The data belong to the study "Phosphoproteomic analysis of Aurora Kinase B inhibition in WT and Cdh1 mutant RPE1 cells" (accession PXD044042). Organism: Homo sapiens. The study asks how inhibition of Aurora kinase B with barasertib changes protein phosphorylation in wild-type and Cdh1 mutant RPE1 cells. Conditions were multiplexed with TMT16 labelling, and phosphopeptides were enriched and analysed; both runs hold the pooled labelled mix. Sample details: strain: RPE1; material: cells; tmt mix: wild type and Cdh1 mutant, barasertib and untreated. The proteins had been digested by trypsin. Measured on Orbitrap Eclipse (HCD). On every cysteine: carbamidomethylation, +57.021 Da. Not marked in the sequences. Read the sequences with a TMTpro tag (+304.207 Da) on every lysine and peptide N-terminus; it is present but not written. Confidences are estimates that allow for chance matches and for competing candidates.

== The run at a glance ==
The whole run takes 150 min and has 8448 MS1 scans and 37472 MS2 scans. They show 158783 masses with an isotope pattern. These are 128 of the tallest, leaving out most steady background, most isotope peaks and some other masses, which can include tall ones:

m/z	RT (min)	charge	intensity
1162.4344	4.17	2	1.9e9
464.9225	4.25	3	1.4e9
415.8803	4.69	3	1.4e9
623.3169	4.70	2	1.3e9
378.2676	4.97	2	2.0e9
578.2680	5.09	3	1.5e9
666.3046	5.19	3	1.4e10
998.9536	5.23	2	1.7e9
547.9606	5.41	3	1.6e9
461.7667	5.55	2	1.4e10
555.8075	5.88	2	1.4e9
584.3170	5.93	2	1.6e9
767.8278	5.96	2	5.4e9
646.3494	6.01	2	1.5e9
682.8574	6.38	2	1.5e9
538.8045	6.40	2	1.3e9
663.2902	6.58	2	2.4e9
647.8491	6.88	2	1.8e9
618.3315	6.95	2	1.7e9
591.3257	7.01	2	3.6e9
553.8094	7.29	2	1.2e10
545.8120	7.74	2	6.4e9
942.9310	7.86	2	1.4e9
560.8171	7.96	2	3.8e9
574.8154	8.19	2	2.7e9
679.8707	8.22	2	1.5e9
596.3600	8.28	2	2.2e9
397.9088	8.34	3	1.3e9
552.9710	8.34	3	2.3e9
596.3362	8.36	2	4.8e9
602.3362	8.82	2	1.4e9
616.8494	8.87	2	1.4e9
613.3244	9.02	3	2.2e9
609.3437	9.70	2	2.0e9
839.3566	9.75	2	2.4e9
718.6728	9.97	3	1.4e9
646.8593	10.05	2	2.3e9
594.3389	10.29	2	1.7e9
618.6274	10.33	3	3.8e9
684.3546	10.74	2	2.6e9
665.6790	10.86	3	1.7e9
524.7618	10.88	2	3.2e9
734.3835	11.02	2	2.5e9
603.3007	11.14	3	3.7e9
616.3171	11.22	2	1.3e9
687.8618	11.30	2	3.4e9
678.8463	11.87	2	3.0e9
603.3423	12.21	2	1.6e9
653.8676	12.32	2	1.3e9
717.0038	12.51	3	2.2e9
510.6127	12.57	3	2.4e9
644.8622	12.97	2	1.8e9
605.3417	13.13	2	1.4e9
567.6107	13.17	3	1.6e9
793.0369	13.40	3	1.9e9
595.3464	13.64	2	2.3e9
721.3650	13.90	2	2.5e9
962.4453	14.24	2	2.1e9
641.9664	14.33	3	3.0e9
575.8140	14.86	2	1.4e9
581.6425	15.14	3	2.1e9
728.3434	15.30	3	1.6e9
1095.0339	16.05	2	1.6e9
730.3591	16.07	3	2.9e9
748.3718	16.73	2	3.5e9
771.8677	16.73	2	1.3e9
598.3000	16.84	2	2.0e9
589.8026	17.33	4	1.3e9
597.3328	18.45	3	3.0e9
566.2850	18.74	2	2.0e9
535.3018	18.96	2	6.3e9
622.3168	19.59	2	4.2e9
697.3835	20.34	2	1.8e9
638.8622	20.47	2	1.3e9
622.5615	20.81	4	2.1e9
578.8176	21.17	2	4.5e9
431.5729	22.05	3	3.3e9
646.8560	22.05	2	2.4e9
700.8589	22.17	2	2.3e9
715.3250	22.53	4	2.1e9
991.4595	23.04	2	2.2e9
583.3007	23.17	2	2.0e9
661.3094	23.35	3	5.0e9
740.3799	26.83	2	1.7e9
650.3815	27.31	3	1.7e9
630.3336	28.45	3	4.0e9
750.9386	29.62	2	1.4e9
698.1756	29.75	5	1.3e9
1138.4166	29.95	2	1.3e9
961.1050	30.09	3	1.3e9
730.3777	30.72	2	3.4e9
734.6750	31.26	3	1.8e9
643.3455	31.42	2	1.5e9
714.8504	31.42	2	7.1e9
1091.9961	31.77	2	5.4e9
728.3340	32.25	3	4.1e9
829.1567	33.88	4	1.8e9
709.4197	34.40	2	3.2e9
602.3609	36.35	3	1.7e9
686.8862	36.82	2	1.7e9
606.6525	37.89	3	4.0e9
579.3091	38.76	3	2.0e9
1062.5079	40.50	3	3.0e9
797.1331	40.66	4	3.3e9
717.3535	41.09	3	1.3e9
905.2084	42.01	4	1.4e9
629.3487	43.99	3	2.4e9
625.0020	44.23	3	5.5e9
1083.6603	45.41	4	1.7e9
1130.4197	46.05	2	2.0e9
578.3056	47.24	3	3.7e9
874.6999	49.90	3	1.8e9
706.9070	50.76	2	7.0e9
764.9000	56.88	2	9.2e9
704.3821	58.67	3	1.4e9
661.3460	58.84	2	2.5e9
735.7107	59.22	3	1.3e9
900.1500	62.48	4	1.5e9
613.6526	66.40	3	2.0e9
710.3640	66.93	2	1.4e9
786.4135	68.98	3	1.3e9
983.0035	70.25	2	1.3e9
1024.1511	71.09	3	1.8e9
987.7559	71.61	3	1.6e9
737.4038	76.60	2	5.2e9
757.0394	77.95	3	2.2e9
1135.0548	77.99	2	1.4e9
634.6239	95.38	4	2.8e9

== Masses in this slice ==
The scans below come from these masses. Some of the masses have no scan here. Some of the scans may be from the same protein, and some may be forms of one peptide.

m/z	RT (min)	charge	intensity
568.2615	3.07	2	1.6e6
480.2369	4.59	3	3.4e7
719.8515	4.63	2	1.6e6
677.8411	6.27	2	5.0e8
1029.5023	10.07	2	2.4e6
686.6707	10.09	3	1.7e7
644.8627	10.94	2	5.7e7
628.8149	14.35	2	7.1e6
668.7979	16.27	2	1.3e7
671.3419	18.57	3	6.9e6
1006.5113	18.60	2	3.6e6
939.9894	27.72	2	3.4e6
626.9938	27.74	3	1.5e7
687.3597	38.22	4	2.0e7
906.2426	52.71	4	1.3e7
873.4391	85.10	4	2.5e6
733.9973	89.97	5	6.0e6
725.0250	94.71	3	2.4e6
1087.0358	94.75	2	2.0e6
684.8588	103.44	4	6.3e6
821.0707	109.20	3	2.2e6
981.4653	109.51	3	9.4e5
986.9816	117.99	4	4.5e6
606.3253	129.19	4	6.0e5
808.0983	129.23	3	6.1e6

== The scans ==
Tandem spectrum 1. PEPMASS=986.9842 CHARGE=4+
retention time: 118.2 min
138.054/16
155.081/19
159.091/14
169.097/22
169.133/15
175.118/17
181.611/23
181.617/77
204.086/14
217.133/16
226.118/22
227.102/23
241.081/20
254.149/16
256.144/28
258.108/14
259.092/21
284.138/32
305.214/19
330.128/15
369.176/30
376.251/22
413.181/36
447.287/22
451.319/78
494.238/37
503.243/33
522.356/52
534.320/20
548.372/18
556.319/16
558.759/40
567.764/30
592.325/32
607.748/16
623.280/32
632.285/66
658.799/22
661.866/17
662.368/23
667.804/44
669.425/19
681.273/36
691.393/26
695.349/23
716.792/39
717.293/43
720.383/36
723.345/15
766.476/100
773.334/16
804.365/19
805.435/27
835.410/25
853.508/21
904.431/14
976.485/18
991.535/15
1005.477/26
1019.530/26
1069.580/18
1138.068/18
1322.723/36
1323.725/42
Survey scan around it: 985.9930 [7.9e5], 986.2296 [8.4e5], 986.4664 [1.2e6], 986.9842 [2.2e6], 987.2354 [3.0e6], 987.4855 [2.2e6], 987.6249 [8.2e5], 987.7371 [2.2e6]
Sequence: AASGEDS[Phospho]TEEALAAAAAPWEGGPVPGVDTSPFAK (prob. 0.80) or AASGEDST[Phospho]EEALAAAAAPWEGGPVPGVDTSPFAK (prob. 0.10)
The peaks do not settle the modification site.
Source protein: WASH complex subunit 2C (WASHC2C, Q9Y4E1)
Marked peaks for the first candidate: y4 at 766.48 | y1 at 451.32 | y2 at 522.36 | y10 isotope at 1323.73 | b5 at 720.38 | int. PWE at 413.18 | y10 at 1322.72 | int. PGVD at 369.18 | b8-98 at 1005.48 | b6 at 835.41 | y10^2 isotope at 662.37 | b2 at 447.29 | b1 at 376.25 | y5 at 853.51 | b3 at 534.32 | intact tag at 305.21 | y3 at 669.43 | y7 at 1069.58 | y10^2 at 661.87 | int. GPV at 254.15 | int. EEA at 330.13 | b7-98 at 904.43 | imm. W at 159.09

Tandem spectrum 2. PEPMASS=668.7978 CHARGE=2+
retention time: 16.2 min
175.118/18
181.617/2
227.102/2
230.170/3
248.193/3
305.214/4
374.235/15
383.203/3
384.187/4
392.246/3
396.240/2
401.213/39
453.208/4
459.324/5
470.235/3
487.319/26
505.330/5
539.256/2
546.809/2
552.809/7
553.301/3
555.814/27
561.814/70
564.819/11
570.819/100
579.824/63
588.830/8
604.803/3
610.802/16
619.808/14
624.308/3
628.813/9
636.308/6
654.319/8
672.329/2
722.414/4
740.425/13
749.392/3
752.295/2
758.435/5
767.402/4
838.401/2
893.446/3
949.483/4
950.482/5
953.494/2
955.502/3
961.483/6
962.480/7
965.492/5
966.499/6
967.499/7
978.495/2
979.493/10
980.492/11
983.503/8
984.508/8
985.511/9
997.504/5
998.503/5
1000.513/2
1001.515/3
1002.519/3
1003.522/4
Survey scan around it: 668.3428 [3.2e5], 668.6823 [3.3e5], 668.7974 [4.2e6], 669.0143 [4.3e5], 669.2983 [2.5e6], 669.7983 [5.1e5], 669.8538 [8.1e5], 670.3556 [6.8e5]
Sequence: S[Phospho]LPSS[Phospho]PER (prob. 0.95)
Source protein: Protein phosphatase 1 regulatory subunit 3D (PPP1R3D, O95685)
Marked peaks: y3 at 401.21 | b2-98 at 487.32 | y1 at 175.12 | parent-98^2 at 619.81 | y6-98 at 654.32 | y3-17 at 384.19 | y7-98 at 767.40 | intact tag at 305.21 | y4-98 at 470.24 | y3-18 at 383.20 | b5-98 at 838.40 | y6 at 752.30

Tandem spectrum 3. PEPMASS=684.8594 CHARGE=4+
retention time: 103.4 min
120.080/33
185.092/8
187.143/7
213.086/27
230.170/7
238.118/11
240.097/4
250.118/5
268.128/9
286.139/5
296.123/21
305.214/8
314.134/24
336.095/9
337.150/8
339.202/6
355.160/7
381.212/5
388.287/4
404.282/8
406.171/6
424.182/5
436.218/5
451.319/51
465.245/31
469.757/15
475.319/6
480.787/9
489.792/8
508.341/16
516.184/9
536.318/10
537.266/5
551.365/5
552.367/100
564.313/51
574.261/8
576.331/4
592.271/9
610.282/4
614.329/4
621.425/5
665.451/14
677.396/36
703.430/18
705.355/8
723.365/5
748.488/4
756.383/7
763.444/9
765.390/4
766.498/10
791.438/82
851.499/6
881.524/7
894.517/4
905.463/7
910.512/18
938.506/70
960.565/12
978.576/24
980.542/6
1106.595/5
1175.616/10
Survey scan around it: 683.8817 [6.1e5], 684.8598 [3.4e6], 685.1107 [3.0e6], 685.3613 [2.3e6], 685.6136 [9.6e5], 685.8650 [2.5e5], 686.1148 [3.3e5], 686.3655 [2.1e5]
Sequence: CVLNFPAS[Phospho]PTSSIPDTLTK (prob. 0.70) or CVLNFPASPTSS[Phospho]IPDTLTK (prob. 0.10) or CVLNFPASPTS[Phospho]SIPDTLTK (prob. 0.10) or CVLNFPASPT[Phospho]SSIPDTLTK (prob. 0.05)
The peaks do not settle the modification site.
Source protein: DENN domain-containing protein 2A (DENND2A, Q9ULE3)
Marked peaks for the first candidate: y2 at 552.37 | b4 at 791.44 | b5 at 938.51 | y1 at 451.32 | b2 at 564.31 | b3 at 677.40 | imm. F at 120.08 | b1 at 465.25 | int. PD at 213.09 | y6 at 978.58 | int. PDT at 314.13 | int. PDT-18 at 296.12 | a5 at 910.51 | y3 at 665.45 | y6-18 at 960.57 | a2 at 536.32 | y4 at 766.50 | b8-98 at 1175.62 | int. PAS[Phospho] at 336.10 | int. PTS-18 at 268.13 | a4 at 763.44 | y6-18^2 at 480.79 | y6^2 at 489.79 | int. PD-28 at 185.09 | intact tag at 305.21 | y5 at 881.52 | int. PTS at 286.14 | b7 at 1106.60 | y4-18 at 748.49

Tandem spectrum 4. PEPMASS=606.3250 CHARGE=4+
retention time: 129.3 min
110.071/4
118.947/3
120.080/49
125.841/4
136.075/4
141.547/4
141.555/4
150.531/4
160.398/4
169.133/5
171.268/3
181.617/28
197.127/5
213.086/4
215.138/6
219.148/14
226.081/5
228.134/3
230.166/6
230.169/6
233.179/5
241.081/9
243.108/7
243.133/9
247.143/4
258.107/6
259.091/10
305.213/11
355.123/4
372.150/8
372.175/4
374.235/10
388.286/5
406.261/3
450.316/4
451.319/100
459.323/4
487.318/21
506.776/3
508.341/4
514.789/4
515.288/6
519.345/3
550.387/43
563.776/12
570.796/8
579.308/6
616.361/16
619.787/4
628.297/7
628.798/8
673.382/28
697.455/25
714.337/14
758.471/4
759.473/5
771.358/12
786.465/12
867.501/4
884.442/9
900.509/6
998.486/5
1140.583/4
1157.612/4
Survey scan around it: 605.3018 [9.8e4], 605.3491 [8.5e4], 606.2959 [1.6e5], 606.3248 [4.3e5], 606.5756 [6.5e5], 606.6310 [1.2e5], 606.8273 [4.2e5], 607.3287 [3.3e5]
Sequence: S[Phospho]LEGLNQELEEVFVK (prob. 0.99)
Source protein: Protein FAM117A (FAM117A, Q9C073)
Marked peaks: y1 at 451.32 | imm. F at 120.08 | y2 at 550.39 | b4-98 at 673.38 | y3 at 697.46 | b2-98 at 487.32 | b3-98 at 616.36 | int. VF-28 at 219.15 | b3 at 714.34 | b5-98 at 786.47 | b4 at 771.36 | intact tag at 305.21 | int. EE at 259.09 | int. LE at 243.13 | int. EE-18 at 241.08 | b5 at 884.44 | int. NQE at 372.15 | int. NQ at 243.11 | b6-98 at 900.51 | int. QE at 258.11 | int. LE-28 at 215.14 | b6 at 998.49 | b8-98 at 1157.61 | int. VF at 247.14 | int. ELE at 372.18 | int. LN at 228.13

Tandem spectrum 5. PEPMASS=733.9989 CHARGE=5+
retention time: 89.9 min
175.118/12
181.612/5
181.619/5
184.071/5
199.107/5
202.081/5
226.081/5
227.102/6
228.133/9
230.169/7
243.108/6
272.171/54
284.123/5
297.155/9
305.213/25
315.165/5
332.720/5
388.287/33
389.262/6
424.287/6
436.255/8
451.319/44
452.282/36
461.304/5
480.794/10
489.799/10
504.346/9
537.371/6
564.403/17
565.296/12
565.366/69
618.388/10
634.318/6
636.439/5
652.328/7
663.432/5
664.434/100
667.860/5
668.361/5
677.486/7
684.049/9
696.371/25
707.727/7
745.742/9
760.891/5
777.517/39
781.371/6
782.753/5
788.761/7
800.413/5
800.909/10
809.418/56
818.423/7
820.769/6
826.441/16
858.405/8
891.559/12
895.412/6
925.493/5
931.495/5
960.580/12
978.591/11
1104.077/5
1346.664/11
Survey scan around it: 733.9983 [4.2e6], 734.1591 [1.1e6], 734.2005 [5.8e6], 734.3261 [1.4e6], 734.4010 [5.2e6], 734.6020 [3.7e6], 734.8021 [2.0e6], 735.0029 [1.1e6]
Sequence: FIVLNSLNQNAKPEGPEQAELGRLS[Phospho]PR (prob. 0.90)
Source protein: B-cell lymphoma 6 protein (BCL6, P41182)
Marked peaks: b3 at 664.43 | b2 at 565.37 | y15-98^2 at 809.42 | y2 at 272.17 | b4 at 777.52 | b1 at 452.28 | intact tag at 305.21 | y13-98^2 at 696.37 | y1 at 175.12 | b6-18 at 960.58 | b5 at 891.56 | b6 at 978.59 | int. NAK at 618.39 | int. LN at 228.13 | int. AK at 504.35 | int. LNS-18 at 297.16 | y15^2 at 858.41 | int. NQ at 243.11 | a2 at 537.37 | a1 at 424.29 | int. PE at 227.10 | y12-98^2 isotope at 668.36 | a3 at 636.44 | y12-98^2 at 667.86 | int. PEG at 284.12 | y14-98^2 at 760.89 | int. PE-28 at 199.11 | int. NS-18 at 184.07 | int. NS at 202.08 | int. LNS at 315.17

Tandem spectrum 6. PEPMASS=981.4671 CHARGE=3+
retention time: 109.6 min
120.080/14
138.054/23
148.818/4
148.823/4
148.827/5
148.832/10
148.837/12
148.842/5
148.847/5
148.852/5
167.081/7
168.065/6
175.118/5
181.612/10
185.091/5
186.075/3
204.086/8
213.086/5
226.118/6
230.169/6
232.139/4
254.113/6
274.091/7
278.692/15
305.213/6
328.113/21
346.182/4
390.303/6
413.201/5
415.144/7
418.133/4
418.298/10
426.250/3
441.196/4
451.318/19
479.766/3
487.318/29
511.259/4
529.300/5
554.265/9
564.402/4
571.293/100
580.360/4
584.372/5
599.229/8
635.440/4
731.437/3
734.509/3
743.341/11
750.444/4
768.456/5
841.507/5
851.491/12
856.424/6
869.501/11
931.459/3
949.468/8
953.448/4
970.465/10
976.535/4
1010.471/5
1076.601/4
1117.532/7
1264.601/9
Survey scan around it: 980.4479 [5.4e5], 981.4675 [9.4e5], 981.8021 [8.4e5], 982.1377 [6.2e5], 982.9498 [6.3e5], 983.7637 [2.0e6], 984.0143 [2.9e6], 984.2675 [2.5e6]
Sequence: IS[Phospho]PPSTPSSPDDIFFNLGDPQNGR (prob. 0.95)
Source protein: DENN domain-containing protein 2A (DENND2A, Q9ULE3)
Marked peaks: y5 at 571.29 | b2-98 at 487.32 | int. PDD at 328.11 | imm. F at 120.08 | y7 at 743.34 | b6-98 at 869.50 | b1 at 418.30 | y9 at 970.47 | y11 at 1264.60 | y5-17 at 554.27 | int. PSSPDD at 599.23 | b6-18 at 949.47 | int. SPDD at 415.14 | y10 at 1117.53 | int. PS-18 at 167.08 | intact tag at 305.21 | a1 at 390.30 | int. PQ at 226.12 | y8 at 856.42 | int. PD at 213.09 | b5-98 at 768.46 | y1 at 175.12 | b3-98 at 584.37 | int. PS at 185.09 | int. PDDI at 441.20 | y9-17 at 953.45 | y2 at 232.14 | y3 at 346.18

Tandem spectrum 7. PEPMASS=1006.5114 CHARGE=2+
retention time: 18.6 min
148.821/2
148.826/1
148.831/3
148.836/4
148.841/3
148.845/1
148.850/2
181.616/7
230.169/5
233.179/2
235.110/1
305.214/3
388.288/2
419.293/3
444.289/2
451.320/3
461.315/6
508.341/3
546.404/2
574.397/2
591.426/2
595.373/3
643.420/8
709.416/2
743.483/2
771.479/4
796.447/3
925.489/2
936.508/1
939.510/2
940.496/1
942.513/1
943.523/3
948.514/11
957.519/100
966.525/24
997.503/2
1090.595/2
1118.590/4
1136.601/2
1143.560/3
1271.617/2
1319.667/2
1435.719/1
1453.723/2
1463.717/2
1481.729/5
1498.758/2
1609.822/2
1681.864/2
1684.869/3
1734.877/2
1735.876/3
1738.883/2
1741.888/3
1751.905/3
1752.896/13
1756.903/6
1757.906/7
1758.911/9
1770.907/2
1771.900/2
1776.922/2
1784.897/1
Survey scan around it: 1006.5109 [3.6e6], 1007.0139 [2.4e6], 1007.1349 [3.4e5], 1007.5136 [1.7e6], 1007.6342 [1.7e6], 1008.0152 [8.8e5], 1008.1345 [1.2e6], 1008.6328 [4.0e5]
Sequence: RLS[Phospho]QSMESNSGK (prob. 0.99)
Source protein: DENN domain-containing protein 2A (DENND2A, Q9ULE3)
Marked peaks: parent-98^2 at 957.52 | b3-98 at 643.42 | b1 at 461.32 | b7-98 at 1118.59 | b4-98 at 771.48 | y2 at 508.34 | y5 at 796.45 | intact tag at 305.21 | y1 at 451.32 | y3 at 595.37 | y8 at 1143.56 | a2 at 546.40 | y6 at 925.49 | b11-98 at 1463.72 | y4 at 709.42 | b9-98 at 1319.67 | parent-18^2 at 997.50 | b2 at 574.40 | y9 at 1271.62 | y11-98 at 1453.72

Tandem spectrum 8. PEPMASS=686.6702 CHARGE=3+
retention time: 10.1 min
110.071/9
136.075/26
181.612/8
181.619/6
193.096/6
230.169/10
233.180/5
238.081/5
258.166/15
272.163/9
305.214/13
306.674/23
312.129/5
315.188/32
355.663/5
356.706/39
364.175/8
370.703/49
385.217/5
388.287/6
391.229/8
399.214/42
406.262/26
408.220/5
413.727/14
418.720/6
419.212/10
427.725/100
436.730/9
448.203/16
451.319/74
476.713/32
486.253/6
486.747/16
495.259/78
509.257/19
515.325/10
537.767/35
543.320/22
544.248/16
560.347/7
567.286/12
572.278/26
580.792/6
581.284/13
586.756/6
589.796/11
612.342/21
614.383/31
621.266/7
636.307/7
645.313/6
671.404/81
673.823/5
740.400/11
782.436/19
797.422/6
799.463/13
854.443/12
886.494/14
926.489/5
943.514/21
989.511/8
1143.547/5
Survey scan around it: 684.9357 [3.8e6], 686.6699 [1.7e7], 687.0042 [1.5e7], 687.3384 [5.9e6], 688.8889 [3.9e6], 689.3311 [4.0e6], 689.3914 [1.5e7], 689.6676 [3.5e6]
Sequence: THS[Phospho]QGGYGSQGYK (prob. 0.99)
Source protein: Phenylalanine--tRNA ligase alpha subunit (FARSA, Q9Y285)
Marked peaks: b6-98^2 at 427.73 | y3 at 671.40 | y1 at 451.32 | b4-98^2 at 370.70 | b5-98^2 at 399.21 | b8-98^2 at 537.77 | b6^2 at 476.71 | y2 at 614.38 | b1 at 406.26 | imm. Y at 136.08 | b3-98^2 at 306.67 | b2 at 543.32 | b3-98 at 612.34 | y6 at 943.51 | y4-17 at 782.44 | b7-98^2 at 509.26 | b5^2 at 448.20 | y5 at 886.49 | intact tag at 305.21 | y4 at 799.46 | b9-98^2 at 581.28 | b6-98 at 854.44 | b4-98 at 740.40 | a2 at 515.33 | b2^2 at 272.16 | imm. H at 110.07 | b9-18^2 at 621.27 | b5-98 at 797.42 | b10-98^2 at 645.31 | b8^2 at 586.76 | b3^2 at 355.66 | b11-98^2 at 673.82 | y6-17 at 926.49

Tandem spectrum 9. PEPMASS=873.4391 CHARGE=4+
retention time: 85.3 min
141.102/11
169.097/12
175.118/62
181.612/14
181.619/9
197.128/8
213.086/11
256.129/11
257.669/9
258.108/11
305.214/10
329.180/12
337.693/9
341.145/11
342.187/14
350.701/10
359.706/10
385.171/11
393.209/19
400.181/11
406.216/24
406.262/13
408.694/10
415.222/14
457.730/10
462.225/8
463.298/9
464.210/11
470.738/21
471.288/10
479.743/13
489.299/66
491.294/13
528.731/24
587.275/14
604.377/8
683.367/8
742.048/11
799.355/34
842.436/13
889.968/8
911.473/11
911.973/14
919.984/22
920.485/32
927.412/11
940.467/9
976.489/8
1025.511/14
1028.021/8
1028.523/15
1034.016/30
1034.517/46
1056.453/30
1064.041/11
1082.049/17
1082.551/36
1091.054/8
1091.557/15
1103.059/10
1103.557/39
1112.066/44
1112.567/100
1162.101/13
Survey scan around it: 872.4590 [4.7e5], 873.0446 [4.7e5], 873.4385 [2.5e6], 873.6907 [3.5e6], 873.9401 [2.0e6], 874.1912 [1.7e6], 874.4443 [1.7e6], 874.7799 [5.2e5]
Sequence: TT[Phospho]PDQELVPASEPVWERPWSVEEIRR (prob. 0.90)
Source protein: WASH complex subunit 2C (WASHC2C, Q9Y4E1)
Marked peaks: y18^2 isotope at 1112.57 | b2-98 at 489.30 | y1 at 175.12 | y18^2 at 1112.07 | y18-17^2 at 1103.56 | b4 at 799.36 | y14^2 isotope at 920.49 | b6 at 1056.45 | y14^2 at 919.98 | y16^2 isotope at 1028.52 | y14-17^2 isotope at 911.97 | b2 at 587.28 | b1 at 406.26 | int. PDQ at 341.15 | int. PAS at 256.13 | b5 at 927.41 | y14-17^2 at 911.47 | int. PASE at 385.17 | intact tag at 305.21 | y18-18^2 at 1103.06 | y16^2 at 1028.02

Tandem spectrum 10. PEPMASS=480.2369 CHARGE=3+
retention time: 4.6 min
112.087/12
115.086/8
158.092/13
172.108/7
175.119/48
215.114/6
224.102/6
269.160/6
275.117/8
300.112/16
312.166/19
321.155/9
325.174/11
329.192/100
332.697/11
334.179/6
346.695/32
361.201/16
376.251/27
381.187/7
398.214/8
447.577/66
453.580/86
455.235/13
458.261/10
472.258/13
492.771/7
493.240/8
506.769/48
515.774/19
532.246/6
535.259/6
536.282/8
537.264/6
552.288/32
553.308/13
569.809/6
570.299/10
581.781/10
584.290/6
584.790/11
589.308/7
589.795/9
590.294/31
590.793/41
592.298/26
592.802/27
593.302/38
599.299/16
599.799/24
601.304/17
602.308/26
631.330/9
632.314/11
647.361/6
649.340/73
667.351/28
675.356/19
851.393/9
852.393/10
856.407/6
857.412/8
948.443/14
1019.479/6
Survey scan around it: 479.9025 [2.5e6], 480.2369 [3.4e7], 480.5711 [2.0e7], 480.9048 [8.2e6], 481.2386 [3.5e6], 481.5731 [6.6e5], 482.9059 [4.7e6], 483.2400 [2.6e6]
Sequence: ACRPPGS[Phospho]PGR (prob. 0.99)
Source protein: Protein phosphatase 1 regulatory subunit 3D (PPP1R3D, O95685)
Marked peaks: y3 at 329.19 | y7-98 at 649.34 | parent-98^3 at 447.58 | b7-98^2 at 506.77 | y1 at 175.12 | y6-98 at 552.29 | b3^2 at 346.70 | b1 at 376.25 | y3-17 at 312.17 | b3-17 at 675.36 | y1-17 at 158.09 | y5-98 at 455.24 | b6^2 at 472.26 | imm. R-17 at 112.09 | y7-98^2 at 325.17 | y4-98 at 398.21 | b2 at 536.28 | y2-17 at 215.11

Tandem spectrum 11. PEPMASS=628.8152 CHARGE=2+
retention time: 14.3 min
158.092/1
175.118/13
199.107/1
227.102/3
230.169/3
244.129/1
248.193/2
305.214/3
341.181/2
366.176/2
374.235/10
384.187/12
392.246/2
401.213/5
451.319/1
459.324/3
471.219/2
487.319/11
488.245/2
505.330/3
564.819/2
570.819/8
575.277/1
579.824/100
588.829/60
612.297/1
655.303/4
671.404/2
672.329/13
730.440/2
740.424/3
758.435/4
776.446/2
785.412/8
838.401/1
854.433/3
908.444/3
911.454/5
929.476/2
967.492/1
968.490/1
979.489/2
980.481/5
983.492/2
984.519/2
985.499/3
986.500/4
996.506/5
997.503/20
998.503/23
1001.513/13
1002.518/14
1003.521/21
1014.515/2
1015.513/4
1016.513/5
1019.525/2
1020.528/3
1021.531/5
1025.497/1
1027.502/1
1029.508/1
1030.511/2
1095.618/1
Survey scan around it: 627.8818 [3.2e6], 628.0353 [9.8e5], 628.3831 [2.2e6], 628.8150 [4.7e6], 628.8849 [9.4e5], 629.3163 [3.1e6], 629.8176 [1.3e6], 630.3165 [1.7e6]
Against scan 2, this peptide measures about 79.97 Da lighter. Recurring here: that scan's y1 and y3. Moved by the same mass: scan 2's y6 to 672.33.
Sequence: S[Phospho]LPSSPER (prob. 0.99)
Source protein: Protein phosphatase 1 regulatory subunit 3D (PPP1R3D, O95685)
Marked peaks: parent-98^2 at 579.82 | y6 at 672.33 | y1 at 175.12 | y3-17 at 384.19 | b2-98 at 487.32 | y7 at 785.41 | y3 at 401.21 | b5-98 at 758.44 | y6-17 at 655.30 | int. PE at 227.10 | intact tag at 305.21 | y4 at 488.25 | y4-17 at 471.22 | b4-98 at 671.40 | y1-17 at 158.09 | y5 at 575.28 | b5-18 at 838.40 | int. PE-28 at 199.11

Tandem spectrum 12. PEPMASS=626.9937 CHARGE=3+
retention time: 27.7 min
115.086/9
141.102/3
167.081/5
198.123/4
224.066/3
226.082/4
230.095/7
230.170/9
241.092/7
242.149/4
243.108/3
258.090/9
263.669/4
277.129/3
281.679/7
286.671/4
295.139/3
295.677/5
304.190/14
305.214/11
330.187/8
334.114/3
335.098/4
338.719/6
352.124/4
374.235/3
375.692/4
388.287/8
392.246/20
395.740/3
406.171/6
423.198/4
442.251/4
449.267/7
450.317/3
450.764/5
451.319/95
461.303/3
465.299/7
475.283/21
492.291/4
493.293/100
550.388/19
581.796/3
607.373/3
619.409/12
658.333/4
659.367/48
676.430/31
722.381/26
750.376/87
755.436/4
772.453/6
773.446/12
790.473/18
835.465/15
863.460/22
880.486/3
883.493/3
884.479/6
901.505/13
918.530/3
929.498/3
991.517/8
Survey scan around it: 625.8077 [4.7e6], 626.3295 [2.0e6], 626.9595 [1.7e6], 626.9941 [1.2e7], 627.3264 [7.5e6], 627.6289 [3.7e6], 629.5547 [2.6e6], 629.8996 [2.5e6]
Sequence: STPCIQNGS[Phospho]VK (prob. 0.99)
Source protein: Myotubularin-related protein 10 (MTMR10, Q9NXD2)
Marked peaks: b2 at 493.29 | y1 at 451.32 | b4 at 750.38 | y4-98 at 676.43 | a4 at 722.38 | b5 at 863.46 | b2-18 at 475.28 | b1 at 392.25 | y2 at 550.39 | y5-98 at 790.47 | a5 at 835.47 | y3-98 at 619.41 | intact tag at 305.21 | int. PC at 258.09 | b6 at 991.52 | a2 at 465.30 | int. PC-28 at 230.10 | y4-98^2 at 338.72 | int. IQ at 242.15 | y6-98 at 918.53 | int. QN at 243.11 | y5-98^2 at 395.74

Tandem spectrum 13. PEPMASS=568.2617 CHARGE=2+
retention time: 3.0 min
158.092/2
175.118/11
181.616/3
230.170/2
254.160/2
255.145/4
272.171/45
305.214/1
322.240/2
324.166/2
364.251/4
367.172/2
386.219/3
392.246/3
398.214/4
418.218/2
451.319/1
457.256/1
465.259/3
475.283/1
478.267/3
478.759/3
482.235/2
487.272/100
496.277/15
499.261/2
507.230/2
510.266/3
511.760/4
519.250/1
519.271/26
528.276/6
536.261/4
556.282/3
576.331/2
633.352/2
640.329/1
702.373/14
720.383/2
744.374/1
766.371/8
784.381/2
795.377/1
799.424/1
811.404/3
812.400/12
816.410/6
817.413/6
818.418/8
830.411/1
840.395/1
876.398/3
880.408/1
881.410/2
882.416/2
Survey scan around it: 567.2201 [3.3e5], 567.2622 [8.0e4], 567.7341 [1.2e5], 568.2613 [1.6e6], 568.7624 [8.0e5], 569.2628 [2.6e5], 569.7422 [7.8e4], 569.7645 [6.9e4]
Sequence: SM[Oxidation]TGS[Phospho]PR (prob. 0.99)
Source protein: B-cell lymphoma 6 protein (BCL6, P41182)
Marked peaks: y2 at 272.17 | parent-98^2 at 519.27 | y1 at 175.12 | b5-98 at 766.37 | y2-17 at 255.15 | a1 at 364.25 | parent-64^2 at 536.26 | y4-98 at 398.21 | b1 at 392.25 | b3-64 at 576.33 | y2-18 at 254.16 | b4-64 at 633.35 | y1-17 at 158.09 | y5-98 at 499.26 | intact tag at 305.21 | b3 at 640.33 | b2-64 at 475.28

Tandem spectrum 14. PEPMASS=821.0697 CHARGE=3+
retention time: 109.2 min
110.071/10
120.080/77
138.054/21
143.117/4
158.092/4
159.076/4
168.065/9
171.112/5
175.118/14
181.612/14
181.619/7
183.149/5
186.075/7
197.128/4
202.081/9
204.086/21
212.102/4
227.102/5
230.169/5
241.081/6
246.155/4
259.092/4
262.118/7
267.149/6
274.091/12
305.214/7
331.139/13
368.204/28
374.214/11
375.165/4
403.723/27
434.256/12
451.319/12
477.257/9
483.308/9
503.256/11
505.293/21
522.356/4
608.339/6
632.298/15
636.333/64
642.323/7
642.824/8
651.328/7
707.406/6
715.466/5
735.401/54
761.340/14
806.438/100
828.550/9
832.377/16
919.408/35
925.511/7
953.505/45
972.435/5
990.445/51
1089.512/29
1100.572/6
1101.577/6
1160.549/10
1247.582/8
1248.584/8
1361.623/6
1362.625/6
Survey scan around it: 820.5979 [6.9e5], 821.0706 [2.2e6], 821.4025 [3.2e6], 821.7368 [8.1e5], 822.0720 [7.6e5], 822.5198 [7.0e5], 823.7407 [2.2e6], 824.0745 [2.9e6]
Sequence: EAMVAFFNSAVASAEEEQAR (prob. 0.99)
Source protein: Golgin subfamily A member 2 (GOLGA2, Q08379)
Marked peaks: b5 at 806.44 | imm. F at 120.08 | b3 at 636.33 | b4 at 735.40 | y9 at 990.45 | b6 at 953.51 | y8 at 919.41 | y10 at 1089.51 | b2 at 505.29 | y7 at 832.38 | y5 at 632.30 | y6 at 761.34 | y1 at 175.12 | b1 at 434.26 | y4 at 503.26 | y3 at 374.21 | y11 at 1160.55 | int. NS at 202.08 | y12 isotope at 1248.58 | y12 at 1247.58 | int. FN at 262.12 | intact tag at 305.21 | a6 at 925.51 | b7 isotope at 1101.58 | y13 isotope at 1362.63 | a3 at 608.34 | b7 at 1100.57 | a4 at 707.41 | y13 at 1361.62 | int. EE-18 at 241.08 | y9-18 at 972.44 | int. VA at 171.11 | y2 at 246.16 | int. EE at 259.09 | int. VA-28 at 143.12 | y1-17 at 158.09 | int. SA at 159.08

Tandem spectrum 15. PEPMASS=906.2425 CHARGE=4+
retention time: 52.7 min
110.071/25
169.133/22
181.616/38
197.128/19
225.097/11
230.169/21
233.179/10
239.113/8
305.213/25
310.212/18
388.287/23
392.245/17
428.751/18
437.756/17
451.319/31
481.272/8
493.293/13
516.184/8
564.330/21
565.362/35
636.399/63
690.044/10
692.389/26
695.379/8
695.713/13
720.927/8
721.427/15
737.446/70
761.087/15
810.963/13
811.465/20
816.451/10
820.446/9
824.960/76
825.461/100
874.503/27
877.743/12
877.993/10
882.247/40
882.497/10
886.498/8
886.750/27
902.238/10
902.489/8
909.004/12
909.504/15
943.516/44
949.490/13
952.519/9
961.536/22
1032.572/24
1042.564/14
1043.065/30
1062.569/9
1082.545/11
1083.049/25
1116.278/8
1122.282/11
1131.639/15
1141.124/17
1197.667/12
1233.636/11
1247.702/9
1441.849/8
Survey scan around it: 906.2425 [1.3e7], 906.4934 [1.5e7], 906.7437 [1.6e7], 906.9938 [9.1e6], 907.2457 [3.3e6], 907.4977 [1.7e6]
Sequence: DKPVPEQILNYYRANEVQQFRYSR (prob. 0.25) or ACRPPGSPGRAPPPTPAPSGCDPRLRPIILR isolated at M+1 (prob. 0.20)
Another sequence also explains some of the peaks.
Marked peaks for the first candidate: intact tag at 305.21 | a1 at 392.25

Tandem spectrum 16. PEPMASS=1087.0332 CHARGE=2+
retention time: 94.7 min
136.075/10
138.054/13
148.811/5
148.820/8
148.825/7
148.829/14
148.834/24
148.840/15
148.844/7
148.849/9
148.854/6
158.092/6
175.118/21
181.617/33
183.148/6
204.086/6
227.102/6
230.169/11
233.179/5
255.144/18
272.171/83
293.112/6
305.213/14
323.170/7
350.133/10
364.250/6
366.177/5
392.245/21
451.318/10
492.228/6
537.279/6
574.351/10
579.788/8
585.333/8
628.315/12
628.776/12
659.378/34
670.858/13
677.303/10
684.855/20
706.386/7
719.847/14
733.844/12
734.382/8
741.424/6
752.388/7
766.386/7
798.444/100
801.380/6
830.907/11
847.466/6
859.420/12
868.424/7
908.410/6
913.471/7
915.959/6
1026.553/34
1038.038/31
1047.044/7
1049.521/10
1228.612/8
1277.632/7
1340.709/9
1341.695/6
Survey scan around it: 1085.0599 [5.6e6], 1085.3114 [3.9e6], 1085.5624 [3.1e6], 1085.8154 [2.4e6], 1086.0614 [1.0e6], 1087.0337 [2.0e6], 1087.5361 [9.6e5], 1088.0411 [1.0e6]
Sequence: SLS[Phospho]CLSDLDGGVALEPR (prob. 0.98)
Source protein: Protein phosphatase 1 regulatory subunit 3D (PPP1R3D, O95685)
Marked peaks: y8 at 798.44 | y2 at 272.17 | y10 at 1026.55 | parent-98^2 at 1038.04 | b1 at 392.25 | y1 at 175.12 | y2-17 at 255.14 | intact tag at 305.21 | b3-98 at 574.35 | b7-98 at 1049.52 | y5 at 585.33 | b4-98 at 734.38 | y12 at 1228.61 | y9 at 913.47 | b9-98 at 1277.63 | int. EP at 227.10 | b5-98 at 847.47 | y13 at 1341.70 | y1-17 at 158.09 | a1 at 364.25 | y7 at 741.42

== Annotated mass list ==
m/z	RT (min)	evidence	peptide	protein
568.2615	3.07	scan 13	SM[Oxidation]TGS[Phospho]PR	BCL6
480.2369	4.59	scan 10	ACRPPGS[Phospho]PGR	PPP1R3D
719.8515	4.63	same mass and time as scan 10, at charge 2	ACRPPGS[Phospho]PGR	PPP1R3D
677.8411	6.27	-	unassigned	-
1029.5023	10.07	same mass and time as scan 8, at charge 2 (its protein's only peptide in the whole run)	THS[Phospho]QGGYGSQGYK	FARSA (rests on one peptide)
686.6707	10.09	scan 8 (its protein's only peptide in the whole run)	THS[Phospho]QGGYGSQGYK	FARSA (rests on one peptide)
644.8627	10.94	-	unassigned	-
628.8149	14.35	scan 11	S[Phospho]LPSSPER	PPP1R3D
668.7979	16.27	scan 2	S[Phospho]LPSS[Phospho]PER	PPP1R3D
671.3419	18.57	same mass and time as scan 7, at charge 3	RLS[Phospho]QSMESNSGK	DENND2A
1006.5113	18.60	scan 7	RLS[Phospho]QSMESNSGK	DENND2A
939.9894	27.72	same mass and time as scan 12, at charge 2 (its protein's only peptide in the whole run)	STPCIQNGS[Phospho]VK	MTMR10 (rests on one peptide)
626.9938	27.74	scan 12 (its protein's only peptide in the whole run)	STPCIQNGS[Phospho]VK	MTMR10 (rests on one peptide)
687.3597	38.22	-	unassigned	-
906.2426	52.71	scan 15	DKPVPEQILNYYRANEVQQFRYSR (only a guess)	-
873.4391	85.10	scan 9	TT[Phospho]PDQELVPASEPVWERPWSVEEIRR	WASHC2C
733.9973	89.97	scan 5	FIVLNSLNQNAKPEGPEQAELGRLS[Phospho]PR	BCL6
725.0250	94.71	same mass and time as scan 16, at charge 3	SLS[Phospho]CLSDLDGGVALEPR	PPP1R3D
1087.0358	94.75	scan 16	SLS[Phospho]CLSDLDGGVALEPR	PPP1R3D
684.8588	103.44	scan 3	CVLNFPAS[Phospho]PTSSIPDTLTK (site uncertain)	DENND2A
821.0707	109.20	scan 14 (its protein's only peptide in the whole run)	EAMVAFFNSAVASAEEEQAR	GOLGA2 (rests on one peptide)
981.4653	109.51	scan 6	IS[Phospho]PPSTPSSPDDIFFNLGDPQNGR	DENND2A
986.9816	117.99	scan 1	AASGEDS[Phospho]TEEALAAAAAPWEGGPVPGVDTSPFAK (site uncertain)	WASHC2C
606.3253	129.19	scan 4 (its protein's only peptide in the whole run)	S[Phospho]LEGLNQELEEVFVK	FAM117A (rests on one peptide)
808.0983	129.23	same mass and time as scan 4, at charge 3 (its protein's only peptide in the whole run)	S[Phospho]LEGLNQELEEVFVK	FAM117A (rests on one peptide)

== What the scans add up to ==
- Scans 1 and 9: 2 peptides of WASH complex subunit 2C (WASHC2C, Q9Y4E1). These scans cover residues 5-30 and 1085-1118 of its 1341 residues.
- Scans 2, 10, 11 and 16: 3 peptides of Protein phosphatase 1 regulatory subunit 3D (PPP1R3D, O95685). These scans cover residues 23-49 and 74-81 of its 299 residues.
- Scans 3, 6 and 7: 3 peptides of DENN domain-containing protein 2A (DENND2A, Q9ULE3). These scans cover residues 397-415, 452-475 and 502-513 of its 1009 residues.
- Scans 5 and 13: 2 peptides of B-cell lymphoma 6 protein (BCL6, P41182). These scans cover residues 380-406 and 453-459 of its 706 residues.